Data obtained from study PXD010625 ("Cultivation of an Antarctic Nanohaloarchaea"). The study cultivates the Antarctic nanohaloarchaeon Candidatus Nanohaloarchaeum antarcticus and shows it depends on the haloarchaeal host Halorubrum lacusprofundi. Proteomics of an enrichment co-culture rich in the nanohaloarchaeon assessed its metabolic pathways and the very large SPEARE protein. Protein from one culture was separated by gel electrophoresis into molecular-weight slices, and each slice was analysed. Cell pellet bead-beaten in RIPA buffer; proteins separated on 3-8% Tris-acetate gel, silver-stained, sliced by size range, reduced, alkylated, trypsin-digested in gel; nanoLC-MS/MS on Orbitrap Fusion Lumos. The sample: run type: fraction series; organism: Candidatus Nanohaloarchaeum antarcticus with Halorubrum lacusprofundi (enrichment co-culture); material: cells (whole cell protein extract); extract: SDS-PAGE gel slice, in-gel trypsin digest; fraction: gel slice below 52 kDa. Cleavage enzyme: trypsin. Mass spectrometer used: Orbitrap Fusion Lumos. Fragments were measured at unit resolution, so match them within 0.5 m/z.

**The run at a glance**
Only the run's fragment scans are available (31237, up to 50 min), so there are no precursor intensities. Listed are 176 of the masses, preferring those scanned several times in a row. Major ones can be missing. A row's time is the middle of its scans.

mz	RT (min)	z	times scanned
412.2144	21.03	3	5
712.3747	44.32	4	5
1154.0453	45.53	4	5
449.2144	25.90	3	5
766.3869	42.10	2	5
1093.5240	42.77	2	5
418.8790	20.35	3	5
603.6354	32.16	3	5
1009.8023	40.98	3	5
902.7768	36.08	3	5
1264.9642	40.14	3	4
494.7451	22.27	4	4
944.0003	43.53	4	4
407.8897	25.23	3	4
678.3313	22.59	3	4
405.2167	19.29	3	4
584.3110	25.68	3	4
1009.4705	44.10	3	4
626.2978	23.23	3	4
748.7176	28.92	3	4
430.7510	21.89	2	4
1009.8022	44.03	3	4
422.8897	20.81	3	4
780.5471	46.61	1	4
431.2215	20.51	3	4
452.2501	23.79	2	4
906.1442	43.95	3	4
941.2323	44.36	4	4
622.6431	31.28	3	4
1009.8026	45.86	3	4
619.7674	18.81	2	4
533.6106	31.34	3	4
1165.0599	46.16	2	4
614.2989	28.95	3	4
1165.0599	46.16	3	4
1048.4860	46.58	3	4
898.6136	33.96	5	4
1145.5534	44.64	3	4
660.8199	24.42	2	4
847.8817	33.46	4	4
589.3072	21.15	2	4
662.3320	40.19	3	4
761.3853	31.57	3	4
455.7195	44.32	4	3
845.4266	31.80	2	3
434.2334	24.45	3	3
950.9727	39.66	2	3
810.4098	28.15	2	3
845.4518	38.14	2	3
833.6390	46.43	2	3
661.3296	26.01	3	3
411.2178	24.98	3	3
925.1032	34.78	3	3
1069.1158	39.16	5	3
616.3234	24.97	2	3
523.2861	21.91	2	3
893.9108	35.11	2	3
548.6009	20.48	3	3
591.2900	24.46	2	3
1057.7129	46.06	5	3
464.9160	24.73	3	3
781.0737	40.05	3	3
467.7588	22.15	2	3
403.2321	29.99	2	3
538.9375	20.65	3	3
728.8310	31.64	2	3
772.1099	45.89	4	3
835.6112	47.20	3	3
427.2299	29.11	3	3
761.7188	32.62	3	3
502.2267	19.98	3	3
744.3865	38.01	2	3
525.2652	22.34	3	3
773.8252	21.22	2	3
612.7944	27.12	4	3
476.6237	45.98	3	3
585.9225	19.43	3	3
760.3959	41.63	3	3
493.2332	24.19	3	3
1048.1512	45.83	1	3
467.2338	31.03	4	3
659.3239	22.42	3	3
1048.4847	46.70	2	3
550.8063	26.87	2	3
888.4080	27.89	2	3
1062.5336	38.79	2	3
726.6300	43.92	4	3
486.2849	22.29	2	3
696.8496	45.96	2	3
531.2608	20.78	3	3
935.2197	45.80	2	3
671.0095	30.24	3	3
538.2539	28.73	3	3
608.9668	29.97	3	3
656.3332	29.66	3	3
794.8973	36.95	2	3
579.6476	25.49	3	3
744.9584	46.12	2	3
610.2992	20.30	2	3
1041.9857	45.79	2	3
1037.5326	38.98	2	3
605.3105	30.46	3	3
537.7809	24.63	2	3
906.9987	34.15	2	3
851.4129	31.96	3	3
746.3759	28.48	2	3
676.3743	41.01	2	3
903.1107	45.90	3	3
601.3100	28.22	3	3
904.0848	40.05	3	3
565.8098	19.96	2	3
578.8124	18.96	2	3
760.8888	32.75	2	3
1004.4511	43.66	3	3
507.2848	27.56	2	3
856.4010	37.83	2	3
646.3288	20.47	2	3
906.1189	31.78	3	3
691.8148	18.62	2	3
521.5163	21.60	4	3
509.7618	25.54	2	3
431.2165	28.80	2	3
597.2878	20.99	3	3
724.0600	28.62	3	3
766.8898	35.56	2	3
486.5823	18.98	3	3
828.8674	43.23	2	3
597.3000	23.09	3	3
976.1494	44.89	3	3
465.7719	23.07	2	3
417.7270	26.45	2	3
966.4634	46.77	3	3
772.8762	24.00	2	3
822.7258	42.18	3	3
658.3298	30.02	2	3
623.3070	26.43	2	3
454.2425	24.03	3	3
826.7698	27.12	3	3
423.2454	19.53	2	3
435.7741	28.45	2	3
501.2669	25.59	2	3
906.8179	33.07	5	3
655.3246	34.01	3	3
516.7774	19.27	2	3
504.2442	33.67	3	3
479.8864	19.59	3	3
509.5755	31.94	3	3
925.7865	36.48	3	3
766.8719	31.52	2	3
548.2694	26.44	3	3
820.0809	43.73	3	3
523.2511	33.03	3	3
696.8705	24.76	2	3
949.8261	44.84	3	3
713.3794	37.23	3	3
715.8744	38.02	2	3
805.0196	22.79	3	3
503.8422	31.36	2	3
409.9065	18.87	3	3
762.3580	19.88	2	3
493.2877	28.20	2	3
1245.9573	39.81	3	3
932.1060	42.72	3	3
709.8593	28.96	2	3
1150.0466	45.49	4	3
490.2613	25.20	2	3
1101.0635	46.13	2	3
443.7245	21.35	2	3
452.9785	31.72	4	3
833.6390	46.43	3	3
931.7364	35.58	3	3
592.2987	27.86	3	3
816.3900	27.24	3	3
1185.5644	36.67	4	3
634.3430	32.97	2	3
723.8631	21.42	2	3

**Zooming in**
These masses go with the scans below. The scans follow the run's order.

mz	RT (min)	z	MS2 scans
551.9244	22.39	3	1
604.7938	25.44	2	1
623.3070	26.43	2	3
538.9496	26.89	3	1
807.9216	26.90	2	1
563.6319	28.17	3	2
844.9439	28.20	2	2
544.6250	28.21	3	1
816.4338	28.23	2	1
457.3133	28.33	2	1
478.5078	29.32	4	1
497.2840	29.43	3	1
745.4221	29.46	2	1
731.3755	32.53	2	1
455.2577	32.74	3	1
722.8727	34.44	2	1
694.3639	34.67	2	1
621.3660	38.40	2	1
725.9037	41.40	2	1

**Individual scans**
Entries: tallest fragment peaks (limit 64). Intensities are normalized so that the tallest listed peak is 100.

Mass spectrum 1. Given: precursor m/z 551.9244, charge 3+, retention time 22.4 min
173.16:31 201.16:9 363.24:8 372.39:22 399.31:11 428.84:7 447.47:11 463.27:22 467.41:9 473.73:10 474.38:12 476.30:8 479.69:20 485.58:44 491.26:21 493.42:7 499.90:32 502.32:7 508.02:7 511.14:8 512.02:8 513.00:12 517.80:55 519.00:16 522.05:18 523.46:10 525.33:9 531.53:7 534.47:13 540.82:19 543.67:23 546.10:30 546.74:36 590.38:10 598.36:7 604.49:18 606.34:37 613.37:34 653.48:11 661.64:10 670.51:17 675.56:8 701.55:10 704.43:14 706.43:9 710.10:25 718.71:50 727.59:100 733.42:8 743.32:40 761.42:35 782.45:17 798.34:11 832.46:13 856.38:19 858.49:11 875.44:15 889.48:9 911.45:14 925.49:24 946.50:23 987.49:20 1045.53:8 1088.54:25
Ions assigned:
  363.24 y3 +MGR
  491.26 y4 +Q
  606.34 y5 +D
  743.32 y6 +H
  372.39 y6++
  856.38 y7 +I
  428.84 y7++
  987.49 y8 +M
  1088.54 y9 +T
  613.37 y10++ +H
  670.51 y11++ +N
  727.59 y12++ +N
  485.58 y12+++
  201.16 b2 +TV
  798.34 b7
  911.45 b8 +I
  604.49 y10-H2O++
  173.16 a2
  447.47 b8-H2O++ or y11+++
  546.10 prec-H2O+++
Rank 1: TVNNHTMIHDQMGR [99%]

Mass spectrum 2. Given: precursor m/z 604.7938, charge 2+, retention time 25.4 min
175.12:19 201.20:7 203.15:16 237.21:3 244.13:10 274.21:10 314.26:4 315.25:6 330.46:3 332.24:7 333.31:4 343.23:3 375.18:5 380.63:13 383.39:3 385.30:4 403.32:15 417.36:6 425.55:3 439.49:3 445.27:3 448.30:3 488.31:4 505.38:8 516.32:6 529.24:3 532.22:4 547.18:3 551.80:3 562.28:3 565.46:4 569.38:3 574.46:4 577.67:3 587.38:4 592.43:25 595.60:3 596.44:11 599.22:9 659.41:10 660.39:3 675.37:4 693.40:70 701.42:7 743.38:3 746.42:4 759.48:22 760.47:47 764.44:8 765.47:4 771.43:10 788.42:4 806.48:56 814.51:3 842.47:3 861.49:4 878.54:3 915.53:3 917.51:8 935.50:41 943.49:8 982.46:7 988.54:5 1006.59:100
Ions assigned:
  333.31 y3 +SVK
  448.30 y4 +D
  505.38 y5 +G
  592.43 y6 +S
  693.40 y7 +T
  806.48 y8 +I
  935.50 y9 +E
  1006.59 y10 +A
  569.38 y11++ +M
  203.15 b2 +AM
  274.21 b3 +A
  403.32 b4 +E
  516.32 b5 +I
  315.25 y3-H2O
  675.37 y7-H2O
  788.42 y8-H2O
  917.51 y9-H2O
  988.54 y10-H2O
  385.30 b4-H2O
  599.22 b6-H2O
  743.38 b8-H2O
  175.12 a2
  375.18 a4
Rank 1: AMAEITSGDSVK [99%]

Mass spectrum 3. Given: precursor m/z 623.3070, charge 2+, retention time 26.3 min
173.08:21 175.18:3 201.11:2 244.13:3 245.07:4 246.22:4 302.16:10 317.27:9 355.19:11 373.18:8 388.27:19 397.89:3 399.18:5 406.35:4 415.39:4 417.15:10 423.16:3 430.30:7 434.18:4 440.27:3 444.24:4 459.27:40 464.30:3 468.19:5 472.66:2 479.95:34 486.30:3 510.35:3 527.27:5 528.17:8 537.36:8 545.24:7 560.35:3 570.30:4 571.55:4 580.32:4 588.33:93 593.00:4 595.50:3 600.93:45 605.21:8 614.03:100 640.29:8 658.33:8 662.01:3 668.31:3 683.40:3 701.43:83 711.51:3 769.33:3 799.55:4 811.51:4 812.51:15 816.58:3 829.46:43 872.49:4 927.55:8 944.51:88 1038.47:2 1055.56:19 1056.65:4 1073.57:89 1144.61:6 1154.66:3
Ions assigned:
  175.18 y1 +R
  246.22 y2 +A
  317.27 y3 +A
  388.27 y4 +A
  459.27 y5 +A
  588.33 y6 +E
  701.43 y7 +L
  829.46 y8 +Q
  415.39 y8++
  944.51 y9 +D
  1073.57 y10 +E
  537.36 y10++
  1144.61 y11 +A
  173.08 b2 +TA
  302.16 b3 +E
  417.15 b4 +D
  545.24 b5 +Q
  658.33 b6 +L
  570.30 y6-H2O
  683.40 y7-H2O
  811.51 y8-H2O
  812.51 y8-NH3
  927.55 y9-NH3
  1055.56 y10-H2O
  399.18 b4-H2O
  527.27 b5-H2O
  528.17 b5-NH3
  640.29 b6-H2O
  769.33 b7-H2O
  614.03 prec-H2O++
  1056.65 y10-H2O isotope
Rank 1: TAEDQLEAAAAR [99%]

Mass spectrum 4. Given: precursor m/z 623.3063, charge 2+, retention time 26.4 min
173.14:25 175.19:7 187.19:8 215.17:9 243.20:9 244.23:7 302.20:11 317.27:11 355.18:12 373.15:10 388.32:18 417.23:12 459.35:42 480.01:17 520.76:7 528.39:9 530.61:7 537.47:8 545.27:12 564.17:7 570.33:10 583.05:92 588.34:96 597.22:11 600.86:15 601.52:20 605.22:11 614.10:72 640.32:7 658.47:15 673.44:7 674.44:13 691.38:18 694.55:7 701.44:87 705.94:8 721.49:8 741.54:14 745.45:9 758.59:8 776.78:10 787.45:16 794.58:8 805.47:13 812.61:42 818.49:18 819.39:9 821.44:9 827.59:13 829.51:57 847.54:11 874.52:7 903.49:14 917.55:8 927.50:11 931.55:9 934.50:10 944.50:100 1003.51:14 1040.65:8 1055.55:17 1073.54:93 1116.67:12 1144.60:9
Same precursor as scan 3 and at about the same time. Shared peaks include scan 3's y5, y6, y7, y8, y9, y10, y10++ and y11.
Ions assigned:
  175.19 y1 +R
  317.27 y3 +AA
  388.32 y4 +A
  459.35 y5 +A
  588.34 y6 +E
  701.44 y7 +L
  829.51 y8 +Q
  944.50 y9 +D
  1073.54 y10 +E
  537.47 y10++
  1144.60 y11 +A
  173.14 b2 +TA
  302.20 b3 +E
  417.23 b4 +D
  545.27 b5 +Q
  658.47 b6 +L
  787.45 b7 +E
  570.33 y6-H2O
  927.50 y9-NH3
  1055.55 y10-H2O
  640.32 b6-H2O
  528.39 b5-NH3 or y10-H2O++
  614.10 prec-H2O++
Rank 1: TAEDQLEAAAAR [99%]

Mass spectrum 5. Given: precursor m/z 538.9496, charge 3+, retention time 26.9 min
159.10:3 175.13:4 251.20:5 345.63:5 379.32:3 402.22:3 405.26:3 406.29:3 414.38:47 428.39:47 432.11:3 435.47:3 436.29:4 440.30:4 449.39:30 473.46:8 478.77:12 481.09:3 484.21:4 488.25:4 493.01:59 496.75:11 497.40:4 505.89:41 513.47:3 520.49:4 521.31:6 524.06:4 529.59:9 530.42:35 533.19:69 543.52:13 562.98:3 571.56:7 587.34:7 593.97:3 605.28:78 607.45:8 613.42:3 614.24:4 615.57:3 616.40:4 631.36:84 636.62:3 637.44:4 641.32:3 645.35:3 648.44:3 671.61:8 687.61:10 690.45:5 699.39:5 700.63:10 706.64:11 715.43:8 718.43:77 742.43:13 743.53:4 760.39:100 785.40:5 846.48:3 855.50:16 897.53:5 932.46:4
Ions assigned:
  175.13 y1 +R
  402.22 y3 +QV
  530.42 y5 +GA
  631.36 y6 +T
  760.39 y7 +E
  897.53 y8 +H
  449.39 y8++
  505.89 y9++ +L
  605.28 b5
  718.43 b6 +L
  855.50 b7 +H
  428.39 b7++
  493.01 b8++ +E
  543.52 b9++ +T
  607.45 b11++ +GA
  671.61 b12++ +Q
  613.42 y6-H2O
  742.43 y7-H2O
  496.75 y9-H2O++
  587.34 b5-H2O
  159.10 a2
  690.45 a6
  533.19 prec-H2O+++
  743.53 y7-H2O isotope
Rank 1: SVRFDLHETGAQVR [99%]

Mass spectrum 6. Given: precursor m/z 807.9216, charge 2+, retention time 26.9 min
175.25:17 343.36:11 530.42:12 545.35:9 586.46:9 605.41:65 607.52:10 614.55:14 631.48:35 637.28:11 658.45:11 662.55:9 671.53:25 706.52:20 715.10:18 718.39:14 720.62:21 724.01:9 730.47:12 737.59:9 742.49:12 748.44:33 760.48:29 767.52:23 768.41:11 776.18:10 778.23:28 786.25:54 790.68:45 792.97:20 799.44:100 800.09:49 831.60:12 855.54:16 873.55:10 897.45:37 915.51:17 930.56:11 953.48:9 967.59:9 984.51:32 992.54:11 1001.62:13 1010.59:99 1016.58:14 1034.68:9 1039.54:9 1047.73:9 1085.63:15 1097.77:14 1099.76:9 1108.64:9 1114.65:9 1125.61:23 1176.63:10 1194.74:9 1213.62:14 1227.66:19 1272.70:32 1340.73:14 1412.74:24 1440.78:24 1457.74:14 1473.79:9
The same neutral mass as scan 5, at another charge and at about the same time. The peaks in common include that scan's b7, b11++, b12++, y1, y5, y6, y7 and y8.
Ions assigned:
  175.25 y1 +R
  530.42 y5
  631.48 y6 +T
  760.48 y7 +E
  897.45 y8 +H
  1010.59 y9 +L
  1125.61 y10 +D
  1272.70 y11 +F
  715.10 y12++ +R
  343.36 b3 +SVR
  605.41 b5 +FD
  718.39 b6 +L
  855.54 b7 +H
  984.51 b8 +E
  1085.63 b9 +T
  1213.62 b11 +GA
  607.52 b11++
  671.53 b12++ +Q
  1440.78 b13 +V
  742.49 y7-H2O
  992.54 y9-H2O
  1108.64 y10-NH3
  967.59 b8-NH3
  1114.65 a10
  1412.74 a13
Rank 1: SVRFDLHETGAQVR [99%]

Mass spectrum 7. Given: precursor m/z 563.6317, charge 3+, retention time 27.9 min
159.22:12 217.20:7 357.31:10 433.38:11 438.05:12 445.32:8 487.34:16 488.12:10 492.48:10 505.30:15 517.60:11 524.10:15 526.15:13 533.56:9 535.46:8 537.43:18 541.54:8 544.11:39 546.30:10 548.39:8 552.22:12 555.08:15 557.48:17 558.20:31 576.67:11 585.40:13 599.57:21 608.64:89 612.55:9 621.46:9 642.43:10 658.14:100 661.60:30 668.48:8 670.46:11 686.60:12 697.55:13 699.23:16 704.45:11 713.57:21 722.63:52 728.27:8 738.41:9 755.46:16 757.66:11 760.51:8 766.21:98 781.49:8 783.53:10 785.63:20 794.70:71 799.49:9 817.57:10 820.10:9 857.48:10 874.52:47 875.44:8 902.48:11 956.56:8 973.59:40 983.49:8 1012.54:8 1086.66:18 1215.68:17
Ions assigned: none made
Rank 1: none found

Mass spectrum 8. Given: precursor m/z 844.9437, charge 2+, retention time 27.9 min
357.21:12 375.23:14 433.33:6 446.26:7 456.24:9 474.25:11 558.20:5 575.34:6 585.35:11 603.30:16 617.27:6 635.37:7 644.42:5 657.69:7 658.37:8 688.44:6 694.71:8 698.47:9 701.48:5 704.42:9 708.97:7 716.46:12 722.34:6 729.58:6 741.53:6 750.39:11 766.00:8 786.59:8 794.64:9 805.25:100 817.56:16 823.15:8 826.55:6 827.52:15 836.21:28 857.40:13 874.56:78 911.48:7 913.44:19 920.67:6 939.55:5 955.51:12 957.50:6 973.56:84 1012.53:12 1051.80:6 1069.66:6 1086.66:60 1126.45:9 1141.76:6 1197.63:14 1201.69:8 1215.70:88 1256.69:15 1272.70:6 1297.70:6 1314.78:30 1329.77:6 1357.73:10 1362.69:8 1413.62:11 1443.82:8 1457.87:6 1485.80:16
Ions assigned: none made
Rank 1: unknown

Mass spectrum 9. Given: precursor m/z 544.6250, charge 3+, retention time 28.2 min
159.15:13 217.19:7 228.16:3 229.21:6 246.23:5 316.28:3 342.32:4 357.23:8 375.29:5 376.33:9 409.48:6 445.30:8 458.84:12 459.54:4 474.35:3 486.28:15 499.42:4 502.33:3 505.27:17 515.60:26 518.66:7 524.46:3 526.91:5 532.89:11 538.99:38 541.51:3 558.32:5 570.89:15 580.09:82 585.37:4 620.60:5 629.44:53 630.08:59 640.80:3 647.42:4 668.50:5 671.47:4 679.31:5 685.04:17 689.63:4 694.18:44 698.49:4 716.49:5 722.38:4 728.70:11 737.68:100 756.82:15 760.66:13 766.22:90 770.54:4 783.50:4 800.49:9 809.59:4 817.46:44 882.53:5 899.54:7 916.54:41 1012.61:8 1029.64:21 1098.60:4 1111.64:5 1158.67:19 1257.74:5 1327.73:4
Ions assigned:
  376.33 y3 +TQK
  647.42 y5 +RD
  760.66 y6 +L
  817.46 y7 +G
  409.48 y7++
  916.54 y8 +V
  458.84 y8++
  1029.64 y9 +I
  515.60 y9++
  1158.67 y10 +E
  580.09 y10++
  1257.74 y11 +V
  629.44 y11++
  694.18 y12++ +E
  737.68 y13++ +S
  766.22 y14++ +G
  159.15 b2 +TG
  375.29 b4 +SE
  716.49 b7 +VEI
  679.31 b13++
  800.49 y7-NH3
  899.54 y8-NH3
  1012.61 y9-NH3
  570.89 y10-H2O++
  685.04 y12-H2O++
  728.70 y13-H2O++
  228.16 b3-H2O
  357.23 b4-H2O
  585.37 b6-H2O
  486.28 y13-H2O+++ or y13-NH3+++
  505.27 y14-H2O+++ or y14-NH3+++
  538.99 prec-H2O+++
Rank 1: TGSEVEIVGLRDTQK [99%]

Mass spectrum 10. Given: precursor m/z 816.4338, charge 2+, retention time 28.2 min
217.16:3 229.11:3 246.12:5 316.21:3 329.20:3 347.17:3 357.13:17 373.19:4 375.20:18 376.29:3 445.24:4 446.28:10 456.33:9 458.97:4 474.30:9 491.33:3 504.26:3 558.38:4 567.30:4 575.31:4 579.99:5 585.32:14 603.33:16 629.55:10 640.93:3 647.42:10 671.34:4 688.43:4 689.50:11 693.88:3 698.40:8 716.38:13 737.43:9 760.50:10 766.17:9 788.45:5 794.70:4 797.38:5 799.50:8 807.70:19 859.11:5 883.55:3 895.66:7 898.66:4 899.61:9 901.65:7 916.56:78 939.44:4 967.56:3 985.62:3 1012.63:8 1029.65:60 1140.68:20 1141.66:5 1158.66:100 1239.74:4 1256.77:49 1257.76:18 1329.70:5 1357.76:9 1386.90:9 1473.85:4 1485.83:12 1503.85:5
Same neutral mass as scan 9, in a different charge state and at about the same time. The peaks in common include that scan's y9, y10, y10++, y11, y11++, y12++, y13++ and y14++.
Ions assigned:
  376.29 y3 +TQK
  491.33 y4 +D
  647.42 y5 +R
  760.50 y6 +L
  916.56 y8 +VG
  458.97 y8++
  1029.65 y9 +I
  1158.66 y10 +E
  579.99 y10++
  1257.76 y11 +V
  629.55 y11++
  1386.90 y12 +E
  693.88 y12++
  1473.85 y13 +S
  737.43 y13++
  766.17 y14++ +G
  246.12 b3 +TGS
  375.20 b4 +E
  474.30 b5 +V
  603.33 b6 +E
  716.38 b7 +I
  985.62 b10 +VGL
  1256.77 b12 +RD
  1357.76 b13 +T
  1485.83 b14 +Q
  799.50 y7-H2O
  898.66 y8-H2O
  899.61 y8-NH3
  1012.63 y9-NH3
  1140.68 y10-H2O
  229.11 b3-NH3
  357.13 b4-H2O
  456.33 b5-H2O
  585.32 b6-H2O
  698.40 b7-H2O
  797.38 b8-H2O
  967.56 b10-H2O
  347.17 a4
  446.28 a5
  575.31 a6
  688.43 a7
  1329.70 a13
  807.70 prec-H2O++
Rank 1: TGSEVEIVGLRDTQK [99%]

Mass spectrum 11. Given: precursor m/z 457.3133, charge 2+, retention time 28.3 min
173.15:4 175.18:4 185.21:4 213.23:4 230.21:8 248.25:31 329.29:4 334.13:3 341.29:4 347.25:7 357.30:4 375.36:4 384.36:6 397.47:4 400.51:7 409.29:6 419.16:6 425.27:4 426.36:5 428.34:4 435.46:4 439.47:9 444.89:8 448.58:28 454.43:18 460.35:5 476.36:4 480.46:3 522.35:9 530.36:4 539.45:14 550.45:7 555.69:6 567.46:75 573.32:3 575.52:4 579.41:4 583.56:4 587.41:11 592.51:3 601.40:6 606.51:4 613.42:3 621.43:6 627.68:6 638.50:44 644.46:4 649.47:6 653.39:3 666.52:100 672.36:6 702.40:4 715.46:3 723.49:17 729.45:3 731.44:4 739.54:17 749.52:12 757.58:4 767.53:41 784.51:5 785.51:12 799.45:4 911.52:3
Ions assigned:
  248.25 y2 +TK
  347.25 y3 +V
  460.35 y4 +L
  644.46 y6 +AL
  757.58 y7 +I
  341.29 b3 +RIA
  454.43 b4 +L
  567.46 b5 +L
  666.52 b6 +V
  767.53 b7 +T
  230.21 y2-H2O
  329.29 y3-H2O
  550.45 b5-NH3
  649.47 b6-NH3
  749.52 b7-H2O
  426.36 a4
  539.45 a5
  638.50 a6
  739.54 y7-H2O or a7
  448.58 prec-H2O++
Rank 1: RIALLVTK [99%]

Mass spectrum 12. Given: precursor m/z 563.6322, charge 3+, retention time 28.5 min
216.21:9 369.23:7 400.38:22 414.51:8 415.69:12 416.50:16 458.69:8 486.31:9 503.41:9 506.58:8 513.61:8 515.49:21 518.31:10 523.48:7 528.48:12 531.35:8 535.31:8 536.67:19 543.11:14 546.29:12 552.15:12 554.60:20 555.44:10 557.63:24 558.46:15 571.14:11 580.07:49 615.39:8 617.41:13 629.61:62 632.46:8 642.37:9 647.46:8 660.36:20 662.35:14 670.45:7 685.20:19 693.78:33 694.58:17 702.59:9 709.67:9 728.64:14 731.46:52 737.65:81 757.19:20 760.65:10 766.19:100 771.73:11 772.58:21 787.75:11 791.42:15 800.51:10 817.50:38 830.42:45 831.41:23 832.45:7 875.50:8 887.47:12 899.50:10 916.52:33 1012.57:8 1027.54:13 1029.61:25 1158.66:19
Relative to scan 9, the neutral mass is about 57.02 Da heavier. Shared peaks include that scan's y9, y9++, y10, y10++, y11++, y12++, y13++ and y14++. Shifted by that mass: scan 9's b2 to 216.21.
Ions assigned:
  647.46 y5
  817.50 y7 +GL
  916.52 y8 +V
  458.69 y8++
  1029.61 y9 +I
  515.49 y9++
  1158.66 y10 +E
  580.07 y10++
  629.61 y11++ +V
  693.78 y12++ +E
  737.65 y13++ +S
  766.19 y14++ +G
  216.21 b2 +[+57.0215]-TG
  531.35 b5 +SEV
  660.36 b6 +E
  899.50 y8-NH3
  1012.57 y9-NH3
  642.37 b6-H2O
  557.63 prec-H2O+++
Rank 1: [+57.0215]-TGSEVEIVGLRDTQK [60%]

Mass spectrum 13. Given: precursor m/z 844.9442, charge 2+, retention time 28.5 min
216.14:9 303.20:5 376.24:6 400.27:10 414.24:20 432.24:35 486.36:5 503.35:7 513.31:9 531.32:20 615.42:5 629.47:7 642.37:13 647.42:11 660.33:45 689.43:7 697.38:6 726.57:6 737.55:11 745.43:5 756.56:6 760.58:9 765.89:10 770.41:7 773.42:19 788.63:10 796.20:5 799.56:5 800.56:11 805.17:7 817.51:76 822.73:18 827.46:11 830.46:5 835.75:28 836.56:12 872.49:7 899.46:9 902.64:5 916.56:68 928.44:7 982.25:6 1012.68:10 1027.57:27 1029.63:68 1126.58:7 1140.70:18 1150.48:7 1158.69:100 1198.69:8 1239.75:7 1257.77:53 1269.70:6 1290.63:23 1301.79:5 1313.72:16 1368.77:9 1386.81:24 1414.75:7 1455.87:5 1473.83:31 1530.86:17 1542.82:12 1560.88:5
Against scan 9, this peptide measures about 57.02 Da heavier. Shared peaks include scan 9's y6, y7, y8, y9, y10, y11, y13++ and y14++. Moved by the same mass: that scan's b2 to 216.14, b4 to 432.24, b7 to 773.42.
Ions assigned:
  376.24 y3 +TQK
  647.42 y5 +RD
  760.58 y6 +L
  817.51 y7 +G
  916.56 y8 +V
  1029.63 y9 +I
  1158.69 y10 +E
  1257.77 y11 +V
  1386.81 y12 +E
  1473.83 y13 +S
  737.55 y13++
  1530.86 y14 +G
  765.89 y14++
  216.14 b2 +[+57.0215]-TG
  303.20 b3 +S
  432.24 b4 +E
  531.32 b5 +V
  660.33 b6 +E
  773.42 b7 +I
  872.49 b8 +V
  1198.69 b11 +GLR
  1313.72 b12 +D
  1414.75 b13 +T
  1542.82 b14 +Q
  799.56 y7-H2O
  800.56 y7-NH3
  400.27 y7-H2O++
  899.46 y8-NH3
  1012.68 y9-NH3
  1140.70 y10-H2O
  1239.75 y11-H2O
  1368.77 y12-H2O
  1455.87 y13-H2O
  414.24 b4-H2O
  513.31 b5-H2O
  642.37 b6-H2O
  503.35 a5
  745.43 a7
  835.75 prec-H2O++
Rank 1: [+57.0215]-TGSEVEIVGLRDTQK [85%]

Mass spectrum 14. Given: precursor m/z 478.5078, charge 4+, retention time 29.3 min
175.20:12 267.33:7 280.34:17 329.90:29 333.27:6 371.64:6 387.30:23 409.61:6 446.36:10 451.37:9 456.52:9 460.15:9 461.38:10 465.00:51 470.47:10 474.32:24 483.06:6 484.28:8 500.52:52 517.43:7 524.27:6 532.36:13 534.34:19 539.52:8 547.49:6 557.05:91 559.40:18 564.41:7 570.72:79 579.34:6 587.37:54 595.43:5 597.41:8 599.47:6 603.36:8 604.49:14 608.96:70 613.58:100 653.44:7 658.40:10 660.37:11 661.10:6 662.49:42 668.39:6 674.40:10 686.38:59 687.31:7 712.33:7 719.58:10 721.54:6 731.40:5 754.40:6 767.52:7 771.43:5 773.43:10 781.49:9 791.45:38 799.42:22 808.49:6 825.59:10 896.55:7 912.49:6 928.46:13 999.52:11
Ions assigned:
  175.20 y1 +R
  387.30 y3 +PD
  534.34 y4 +F
  662.49 y5 +K
  791.45 y6 +E
  928.46 y7 +H
  465.00 y7++
  999.52 y8 +A
  500.52 y8++
  557.05 y9++ +L
  613.58 y10++ +I
  719.58 y12++ +IV
  532.36 y13+++ +R
  570.72 y14+++ +D
  608.96 y15+++ +D
  587.37 b5
  686.38 b6 +V
  799.42 b7 +I
  460.15 b12+++
  773.43 y6-H2O
  604.49 y10-H2O++
  668.39 b6-H2O
  781.49 b7-H2O
  559.40 a5
  658.40 a6
  687.31 b6 isotope
Rank 1: SDDRIVILAHEKFPDR [99%]

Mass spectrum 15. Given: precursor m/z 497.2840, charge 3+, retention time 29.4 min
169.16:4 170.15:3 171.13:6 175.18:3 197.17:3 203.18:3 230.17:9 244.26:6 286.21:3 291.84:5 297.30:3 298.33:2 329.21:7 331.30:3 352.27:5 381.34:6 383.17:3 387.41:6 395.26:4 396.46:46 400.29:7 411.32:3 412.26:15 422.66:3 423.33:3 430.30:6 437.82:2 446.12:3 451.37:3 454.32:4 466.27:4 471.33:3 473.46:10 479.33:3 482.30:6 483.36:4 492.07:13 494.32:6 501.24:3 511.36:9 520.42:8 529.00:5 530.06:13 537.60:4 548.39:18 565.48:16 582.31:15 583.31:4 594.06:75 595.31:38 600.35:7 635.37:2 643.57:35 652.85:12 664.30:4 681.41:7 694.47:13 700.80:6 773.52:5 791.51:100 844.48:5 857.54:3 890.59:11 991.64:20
Ions assigned:
  244.26 y2 +PK
  381.34 y3 +H
  494.32 y4 +L
  595.31 y5 +T
  694.47 y6 +V
  791.51 y7 +P
  396.46 y7++
  890.59 y8 +V
  991.64 y9 +T
  171.13 b2 +AV
  286.21 b3 +D
  400.29 b4 +N
  600.35 b6 +VT
  773.52 y7-H2O
  594.06 y11-H2O++
  383.17 b4-NH3
  482.30 b5-NH3
  582.31 b6-H2O
  681.41 b7-H2O
Rank 1: AVDNVTVPVTLHPK [99%]

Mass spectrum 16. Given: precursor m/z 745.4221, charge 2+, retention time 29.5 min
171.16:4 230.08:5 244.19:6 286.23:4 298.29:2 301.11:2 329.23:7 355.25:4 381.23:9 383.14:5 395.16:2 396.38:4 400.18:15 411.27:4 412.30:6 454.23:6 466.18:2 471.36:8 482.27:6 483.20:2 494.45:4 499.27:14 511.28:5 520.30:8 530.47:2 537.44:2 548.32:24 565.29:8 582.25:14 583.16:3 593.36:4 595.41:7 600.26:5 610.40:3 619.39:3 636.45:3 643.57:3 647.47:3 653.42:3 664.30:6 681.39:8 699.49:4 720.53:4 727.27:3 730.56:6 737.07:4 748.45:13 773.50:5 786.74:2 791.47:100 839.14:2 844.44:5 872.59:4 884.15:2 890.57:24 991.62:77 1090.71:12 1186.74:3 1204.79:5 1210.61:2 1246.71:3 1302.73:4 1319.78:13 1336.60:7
The same neutral mass as scan 15, in a different charge state and at about the same time. The peaks in common include that scan's y2, y3, y4, y5, y7, y7++, y8 and y9.
Ions assigned:
  244.19 y2 +PK
  381.23 y3 +H
  494.45 y4 +L
  595.41 y5 +T
  791.47 y7 +PV
  396.38 y7++
  890.57 y8 +V
  991.62 y9 +T
  1090.71 y10 +V
  1204.79 y11 +N
  1319.78 y12 +D
  171.16 b2 +AV
  286.23 b3 +D
  400.18 b4 +N
  499.27 b5 +V
  600.26 b6 +T
  699.49 b7 +V
  1246.71 b12
  773.50 y7-H2O
  872.59 y8-H2O
  1186.74 y11-H2O
  1302.73 y12-NH3
  383.14 b4-NH3
  482.27 b5-NH3
  582.25 b6-H2O
  681.39 b7-H2O
  471.36 a5
  483.20 b5-NH3 isotope
  583.16 b6-H2O isotope
Rank 1: AVDNVTVPVTLHPK [99%]

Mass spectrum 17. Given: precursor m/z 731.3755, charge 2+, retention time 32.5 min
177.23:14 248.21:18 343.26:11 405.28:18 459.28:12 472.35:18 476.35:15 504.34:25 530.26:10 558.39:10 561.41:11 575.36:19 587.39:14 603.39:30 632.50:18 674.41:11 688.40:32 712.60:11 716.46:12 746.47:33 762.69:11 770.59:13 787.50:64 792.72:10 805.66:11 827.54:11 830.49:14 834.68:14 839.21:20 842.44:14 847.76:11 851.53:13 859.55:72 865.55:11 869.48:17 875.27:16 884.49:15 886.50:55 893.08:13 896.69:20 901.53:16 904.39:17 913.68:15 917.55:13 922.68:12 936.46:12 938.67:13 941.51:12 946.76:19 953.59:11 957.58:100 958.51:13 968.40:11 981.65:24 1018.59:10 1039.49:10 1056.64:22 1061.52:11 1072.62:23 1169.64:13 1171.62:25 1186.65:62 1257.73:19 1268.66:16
Ions assigned:
  343.26 y3 +PAR
  472.35 y4 +E
  587.39 y5 +D
  688.40 y6 +T
  787.50 y7 +V
  886.50 y8 +V
  957.58 y9 +A
  1056.64 y10 +V
  1171.62 y11 +D
  405.28 b4
  504.34 b5 +V
  575.36 b6 +A
  674.41 b7 +V
  869.48 y8-NH3
  1268.66 b13-H2O
  476.35 a5
  958.51 y9 isotope
Rank 1: AAFDVAVVTDEPAR via the M+1 peak [99%]

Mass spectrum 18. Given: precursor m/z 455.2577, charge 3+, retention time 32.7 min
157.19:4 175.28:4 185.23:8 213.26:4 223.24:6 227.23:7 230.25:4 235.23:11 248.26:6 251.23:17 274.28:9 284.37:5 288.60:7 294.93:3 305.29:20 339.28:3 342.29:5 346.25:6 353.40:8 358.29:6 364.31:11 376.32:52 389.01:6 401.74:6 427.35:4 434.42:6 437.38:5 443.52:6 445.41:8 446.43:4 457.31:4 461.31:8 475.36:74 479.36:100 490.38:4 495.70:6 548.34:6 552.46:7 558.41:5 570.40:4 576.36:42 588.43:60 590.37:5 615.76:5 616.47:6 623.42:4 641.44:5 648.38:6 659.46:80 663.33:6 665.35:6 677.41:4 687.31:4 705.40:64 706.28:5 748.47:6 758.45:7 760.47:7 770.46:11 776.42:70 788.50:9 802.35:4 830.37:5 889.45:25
Ions assigned:
  248.26 y2 +TK
  305.29 y3 +G
  376.32 y4 +A
  475.36 y5 +V
  588.43 y6 +L
  294.93 y6++
  659.46 y7 +A
  788.50 y8 +E
  251.23 b2 +HL
  364.31 b3 +I
  479.36 b4 +D
  576.36 b5 +P
  705.40 b6 +E
  353.40 b6++
  776.42 b7 +A
  889.45 b8 +L
  445.41 b8++
  230.25 y2-H2O
  358.29 y4-H2O
  457.31 y5-H2O
  770.46 y8-H2O
  346.25 b3-H2O
  461.31 b4-H2O
  758.45 b7-H2O
  223.24 a2
  706.28 b6 isotope
Rank 1: HLIDPEALVAGTK [99%]

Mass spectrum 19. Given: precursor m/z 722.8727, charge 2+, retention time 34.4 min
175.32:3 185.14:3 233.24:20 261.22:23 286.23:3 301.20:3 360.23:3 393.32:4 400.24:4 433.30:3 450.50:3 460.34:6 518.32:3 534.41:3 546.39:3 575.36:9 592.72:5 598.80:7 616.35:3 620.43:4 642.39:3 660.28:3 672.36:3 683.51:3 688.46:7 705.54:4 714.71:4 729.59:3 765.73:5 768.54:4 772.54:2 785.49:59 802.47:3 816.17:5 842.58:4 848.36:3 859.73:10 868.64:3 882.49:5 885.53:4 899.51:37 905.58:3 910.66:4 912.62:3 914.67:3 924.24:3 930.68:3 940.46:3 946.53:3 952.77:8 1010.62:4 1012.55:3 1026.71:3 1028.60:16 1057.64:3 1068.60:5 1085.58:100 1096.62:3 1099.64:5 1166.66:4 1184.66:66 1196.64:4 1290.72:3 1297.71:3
Ions assigned:
  175.32 y1 +R
  460.34 y3 +VE[+57.0215]
  575.36 y4 +D
  688.46 y5 +L
  785.49 y6 +P
  393.32 y6++
  899.51 y7 +N
  1028.60 y8 +E
  1085.58 y9 +G
  1184.66 y10 +V
  1297.71 y11 +L
  261.22 b2 +FL
  360.23 b3 +V
  546.39 b5 +GE
  660.28 b6 +N
  768.54 y6-NH3
  882.49 y7-NH3
  1010.62 y8-H2O
  1068.60 y9-NH3
  1166.66 y10-H2O
  642.39 b6-H2O
  233.24 a2
  518.32 a5
  842.58 a8
Rank 1: FLVGENPLDVE[+57.0215]R [60%]; FLVGENPLD[+57.0215]VER [10%]
The doubt is over which residue is modified.

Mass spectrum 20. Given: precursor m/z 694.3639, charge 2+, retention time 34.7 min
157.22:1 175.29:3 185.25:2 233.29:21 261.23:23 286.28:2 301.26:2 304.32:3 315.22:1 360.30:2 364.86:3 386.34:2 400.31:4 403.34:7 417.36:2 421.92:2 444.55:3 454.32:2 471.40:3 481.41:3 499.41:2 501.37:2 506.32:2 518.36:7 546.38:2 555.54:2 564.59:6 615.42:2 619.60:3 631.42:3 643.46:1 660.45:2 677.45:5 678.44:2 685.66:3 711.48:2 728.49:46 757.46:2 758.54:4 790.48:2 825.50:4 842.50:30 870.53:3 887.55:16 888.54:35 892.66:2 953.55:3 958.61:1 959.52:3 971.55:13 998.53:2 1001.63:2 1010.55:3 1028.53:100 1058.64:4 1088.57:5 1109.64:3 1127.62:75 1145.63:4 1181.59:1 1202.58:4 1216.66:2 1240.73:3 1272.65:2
Ions assigned:
  175.29 y1 +R
  304.32 y2 +E
  403.34 y3 +V
  631.42 y5 +LD
  728.49 y6 +P
  364.86 y6++
  842.50 y7 +N
  421.92 y7++
  971.55 y8 +E
  1028.53 y9 +G
  1127.62 y10 +V
  564.59 y10++
  1240.73 y11 +L
  261.23 b2 +FL
  360.30 b3 +V
  417.36 b4 +G
  546.38 b5 +E
  660.45 b6 +N
  757.46 b7 +P
  870.53 b8 +L
  157.22 y1-H2O
  286.28 y2-H2O
  711.48 y6-NH3
  825.50 y7-NH3
  953.55 y8-H2O
  1010.55 y9-H2O
  1109.64 y10-H2O
  400.31 b4-NH3
  233.29 a2
Rank 1: FLVGENPLDVER [99%]

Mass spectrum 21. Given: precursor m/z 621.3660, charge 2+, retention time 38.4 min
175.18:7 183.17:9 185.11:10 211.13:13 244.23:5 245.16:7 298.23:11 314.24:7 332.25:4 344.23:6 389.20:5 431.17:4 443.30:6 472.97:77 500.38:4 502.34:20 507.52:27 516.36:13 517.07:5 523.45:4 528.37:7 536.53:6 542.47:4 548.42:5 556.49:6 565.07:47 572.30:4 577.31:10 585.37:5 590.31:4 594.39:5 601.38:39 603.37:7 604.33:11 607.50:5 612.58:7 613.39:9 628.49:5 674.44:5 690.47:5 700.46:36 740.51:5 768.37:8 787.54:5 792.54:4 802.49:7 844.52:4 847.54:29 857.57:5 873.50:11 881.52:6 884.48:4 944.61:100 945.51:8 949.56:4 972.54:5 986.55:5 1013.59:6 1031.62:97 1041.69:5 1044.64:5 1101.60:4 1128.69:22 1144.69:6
Ions assigned:
  175.18 y1 +R
  389.20 y3 +VD
  502.34 y4 +I
  601.38 y5 +V
  700.46 y6 +V
  847.54 y7 +F
  944.61 y8 +P
  472.97 y8++
  1031.62 y9 +S
  516.36 y9++
  1128.69 y10 +P
  565.07 y10++
  211.13 b2 +LP
  298.23 b3 +S
  542.47 b5 +PF
  740.51 b7 +VV
  1013.59 y9-H2O
  507.52 y9-H2O++
  183.17 a2
  945.51 y8 isotope
Rank 1: LPSPFVVIVDR [99%]

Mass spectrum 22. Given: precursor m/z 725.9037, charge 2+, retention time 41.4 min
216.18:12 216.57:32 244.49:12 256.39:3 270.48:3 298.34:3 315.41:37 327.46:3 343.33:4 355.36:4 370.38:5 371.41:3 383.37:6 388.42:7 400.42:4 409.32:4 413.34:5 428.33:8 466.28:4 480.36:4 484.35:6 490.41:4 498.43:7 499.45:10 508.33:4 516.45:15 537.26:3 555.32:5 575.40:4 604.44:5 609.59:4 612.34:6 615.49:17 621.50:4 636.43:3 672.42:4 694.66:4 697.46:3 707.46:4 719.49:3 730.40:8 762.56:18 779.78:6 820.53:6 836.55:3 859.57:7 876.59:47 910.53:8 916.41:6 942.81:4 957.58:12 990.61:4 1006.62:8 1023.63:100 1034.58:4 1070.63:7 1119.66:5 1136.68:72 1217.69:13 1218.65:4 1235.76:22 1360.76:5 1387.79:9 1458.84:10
Ions assigned:
  388.42 y3 +QLK
  516.45 y4 +Q
  615.49 y5 +V
  762.56 y6 +F
  876.59 y7 +N
  1023.63 y8 +F
  1136.68 y9 +L
  1235.76 y10 +V
  216.18 b2 +TN
  315.41 b3 +V
  428.33 b4 +L
  575.40 b5 +F
  836.55 b7 +NF
  370.38 y3-H2O
  498.43 y4-H2O
  499.45 y4-NH3
  859.57 y7-NH3
  1006.62 y8-NH3
  1119.66 y9-NH3
  298.34 b3-NH3
  672.42 b6-NH3
  400.42 a4
Rank 1: TNVLFNFVQQLK [99%]

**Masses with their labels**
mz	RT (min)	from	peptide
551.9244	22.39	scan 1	TVNNHTMIHDQMGR
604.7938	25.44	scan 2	AMAEITSGDSVK
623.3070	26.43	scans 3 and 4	TAEDQLEAAAAR
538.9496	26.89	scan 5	SVRFDLHETGAQVR
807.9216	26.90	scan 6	SVRFDLHETGAQVR
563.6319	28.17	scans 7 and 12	[+57.0215]-TGSEVEIVGLRDTQK (uncertain)
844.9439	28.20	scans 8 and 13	[+57.0215]-TGSEVEIVGLRDTQK
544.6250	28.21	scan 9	TGSEVEIVGLRDTQK
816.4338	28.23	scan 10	TGSEVEIVGLRDTQK
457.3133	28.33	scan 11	RIALLVTK
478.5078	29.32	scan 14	SDDRIVILAHEKFPDR
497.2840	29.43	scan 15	AVDNVTVPVTLHPK
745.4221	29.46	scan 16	AVDNVTVPVTLHPK
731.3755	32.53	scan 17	AAFDVAVVTDEPAR via the M+1 peak
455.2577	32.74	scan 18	HLIDPEALVAGTK
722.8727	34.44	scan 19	FLVGENPLDVE[+57.0215]R (uncertain)
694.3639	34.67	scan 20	FLVGENPLDVER
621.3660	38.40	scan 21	LPSPFVVIVDR
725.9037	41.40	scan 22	TNVLFNFVQQLK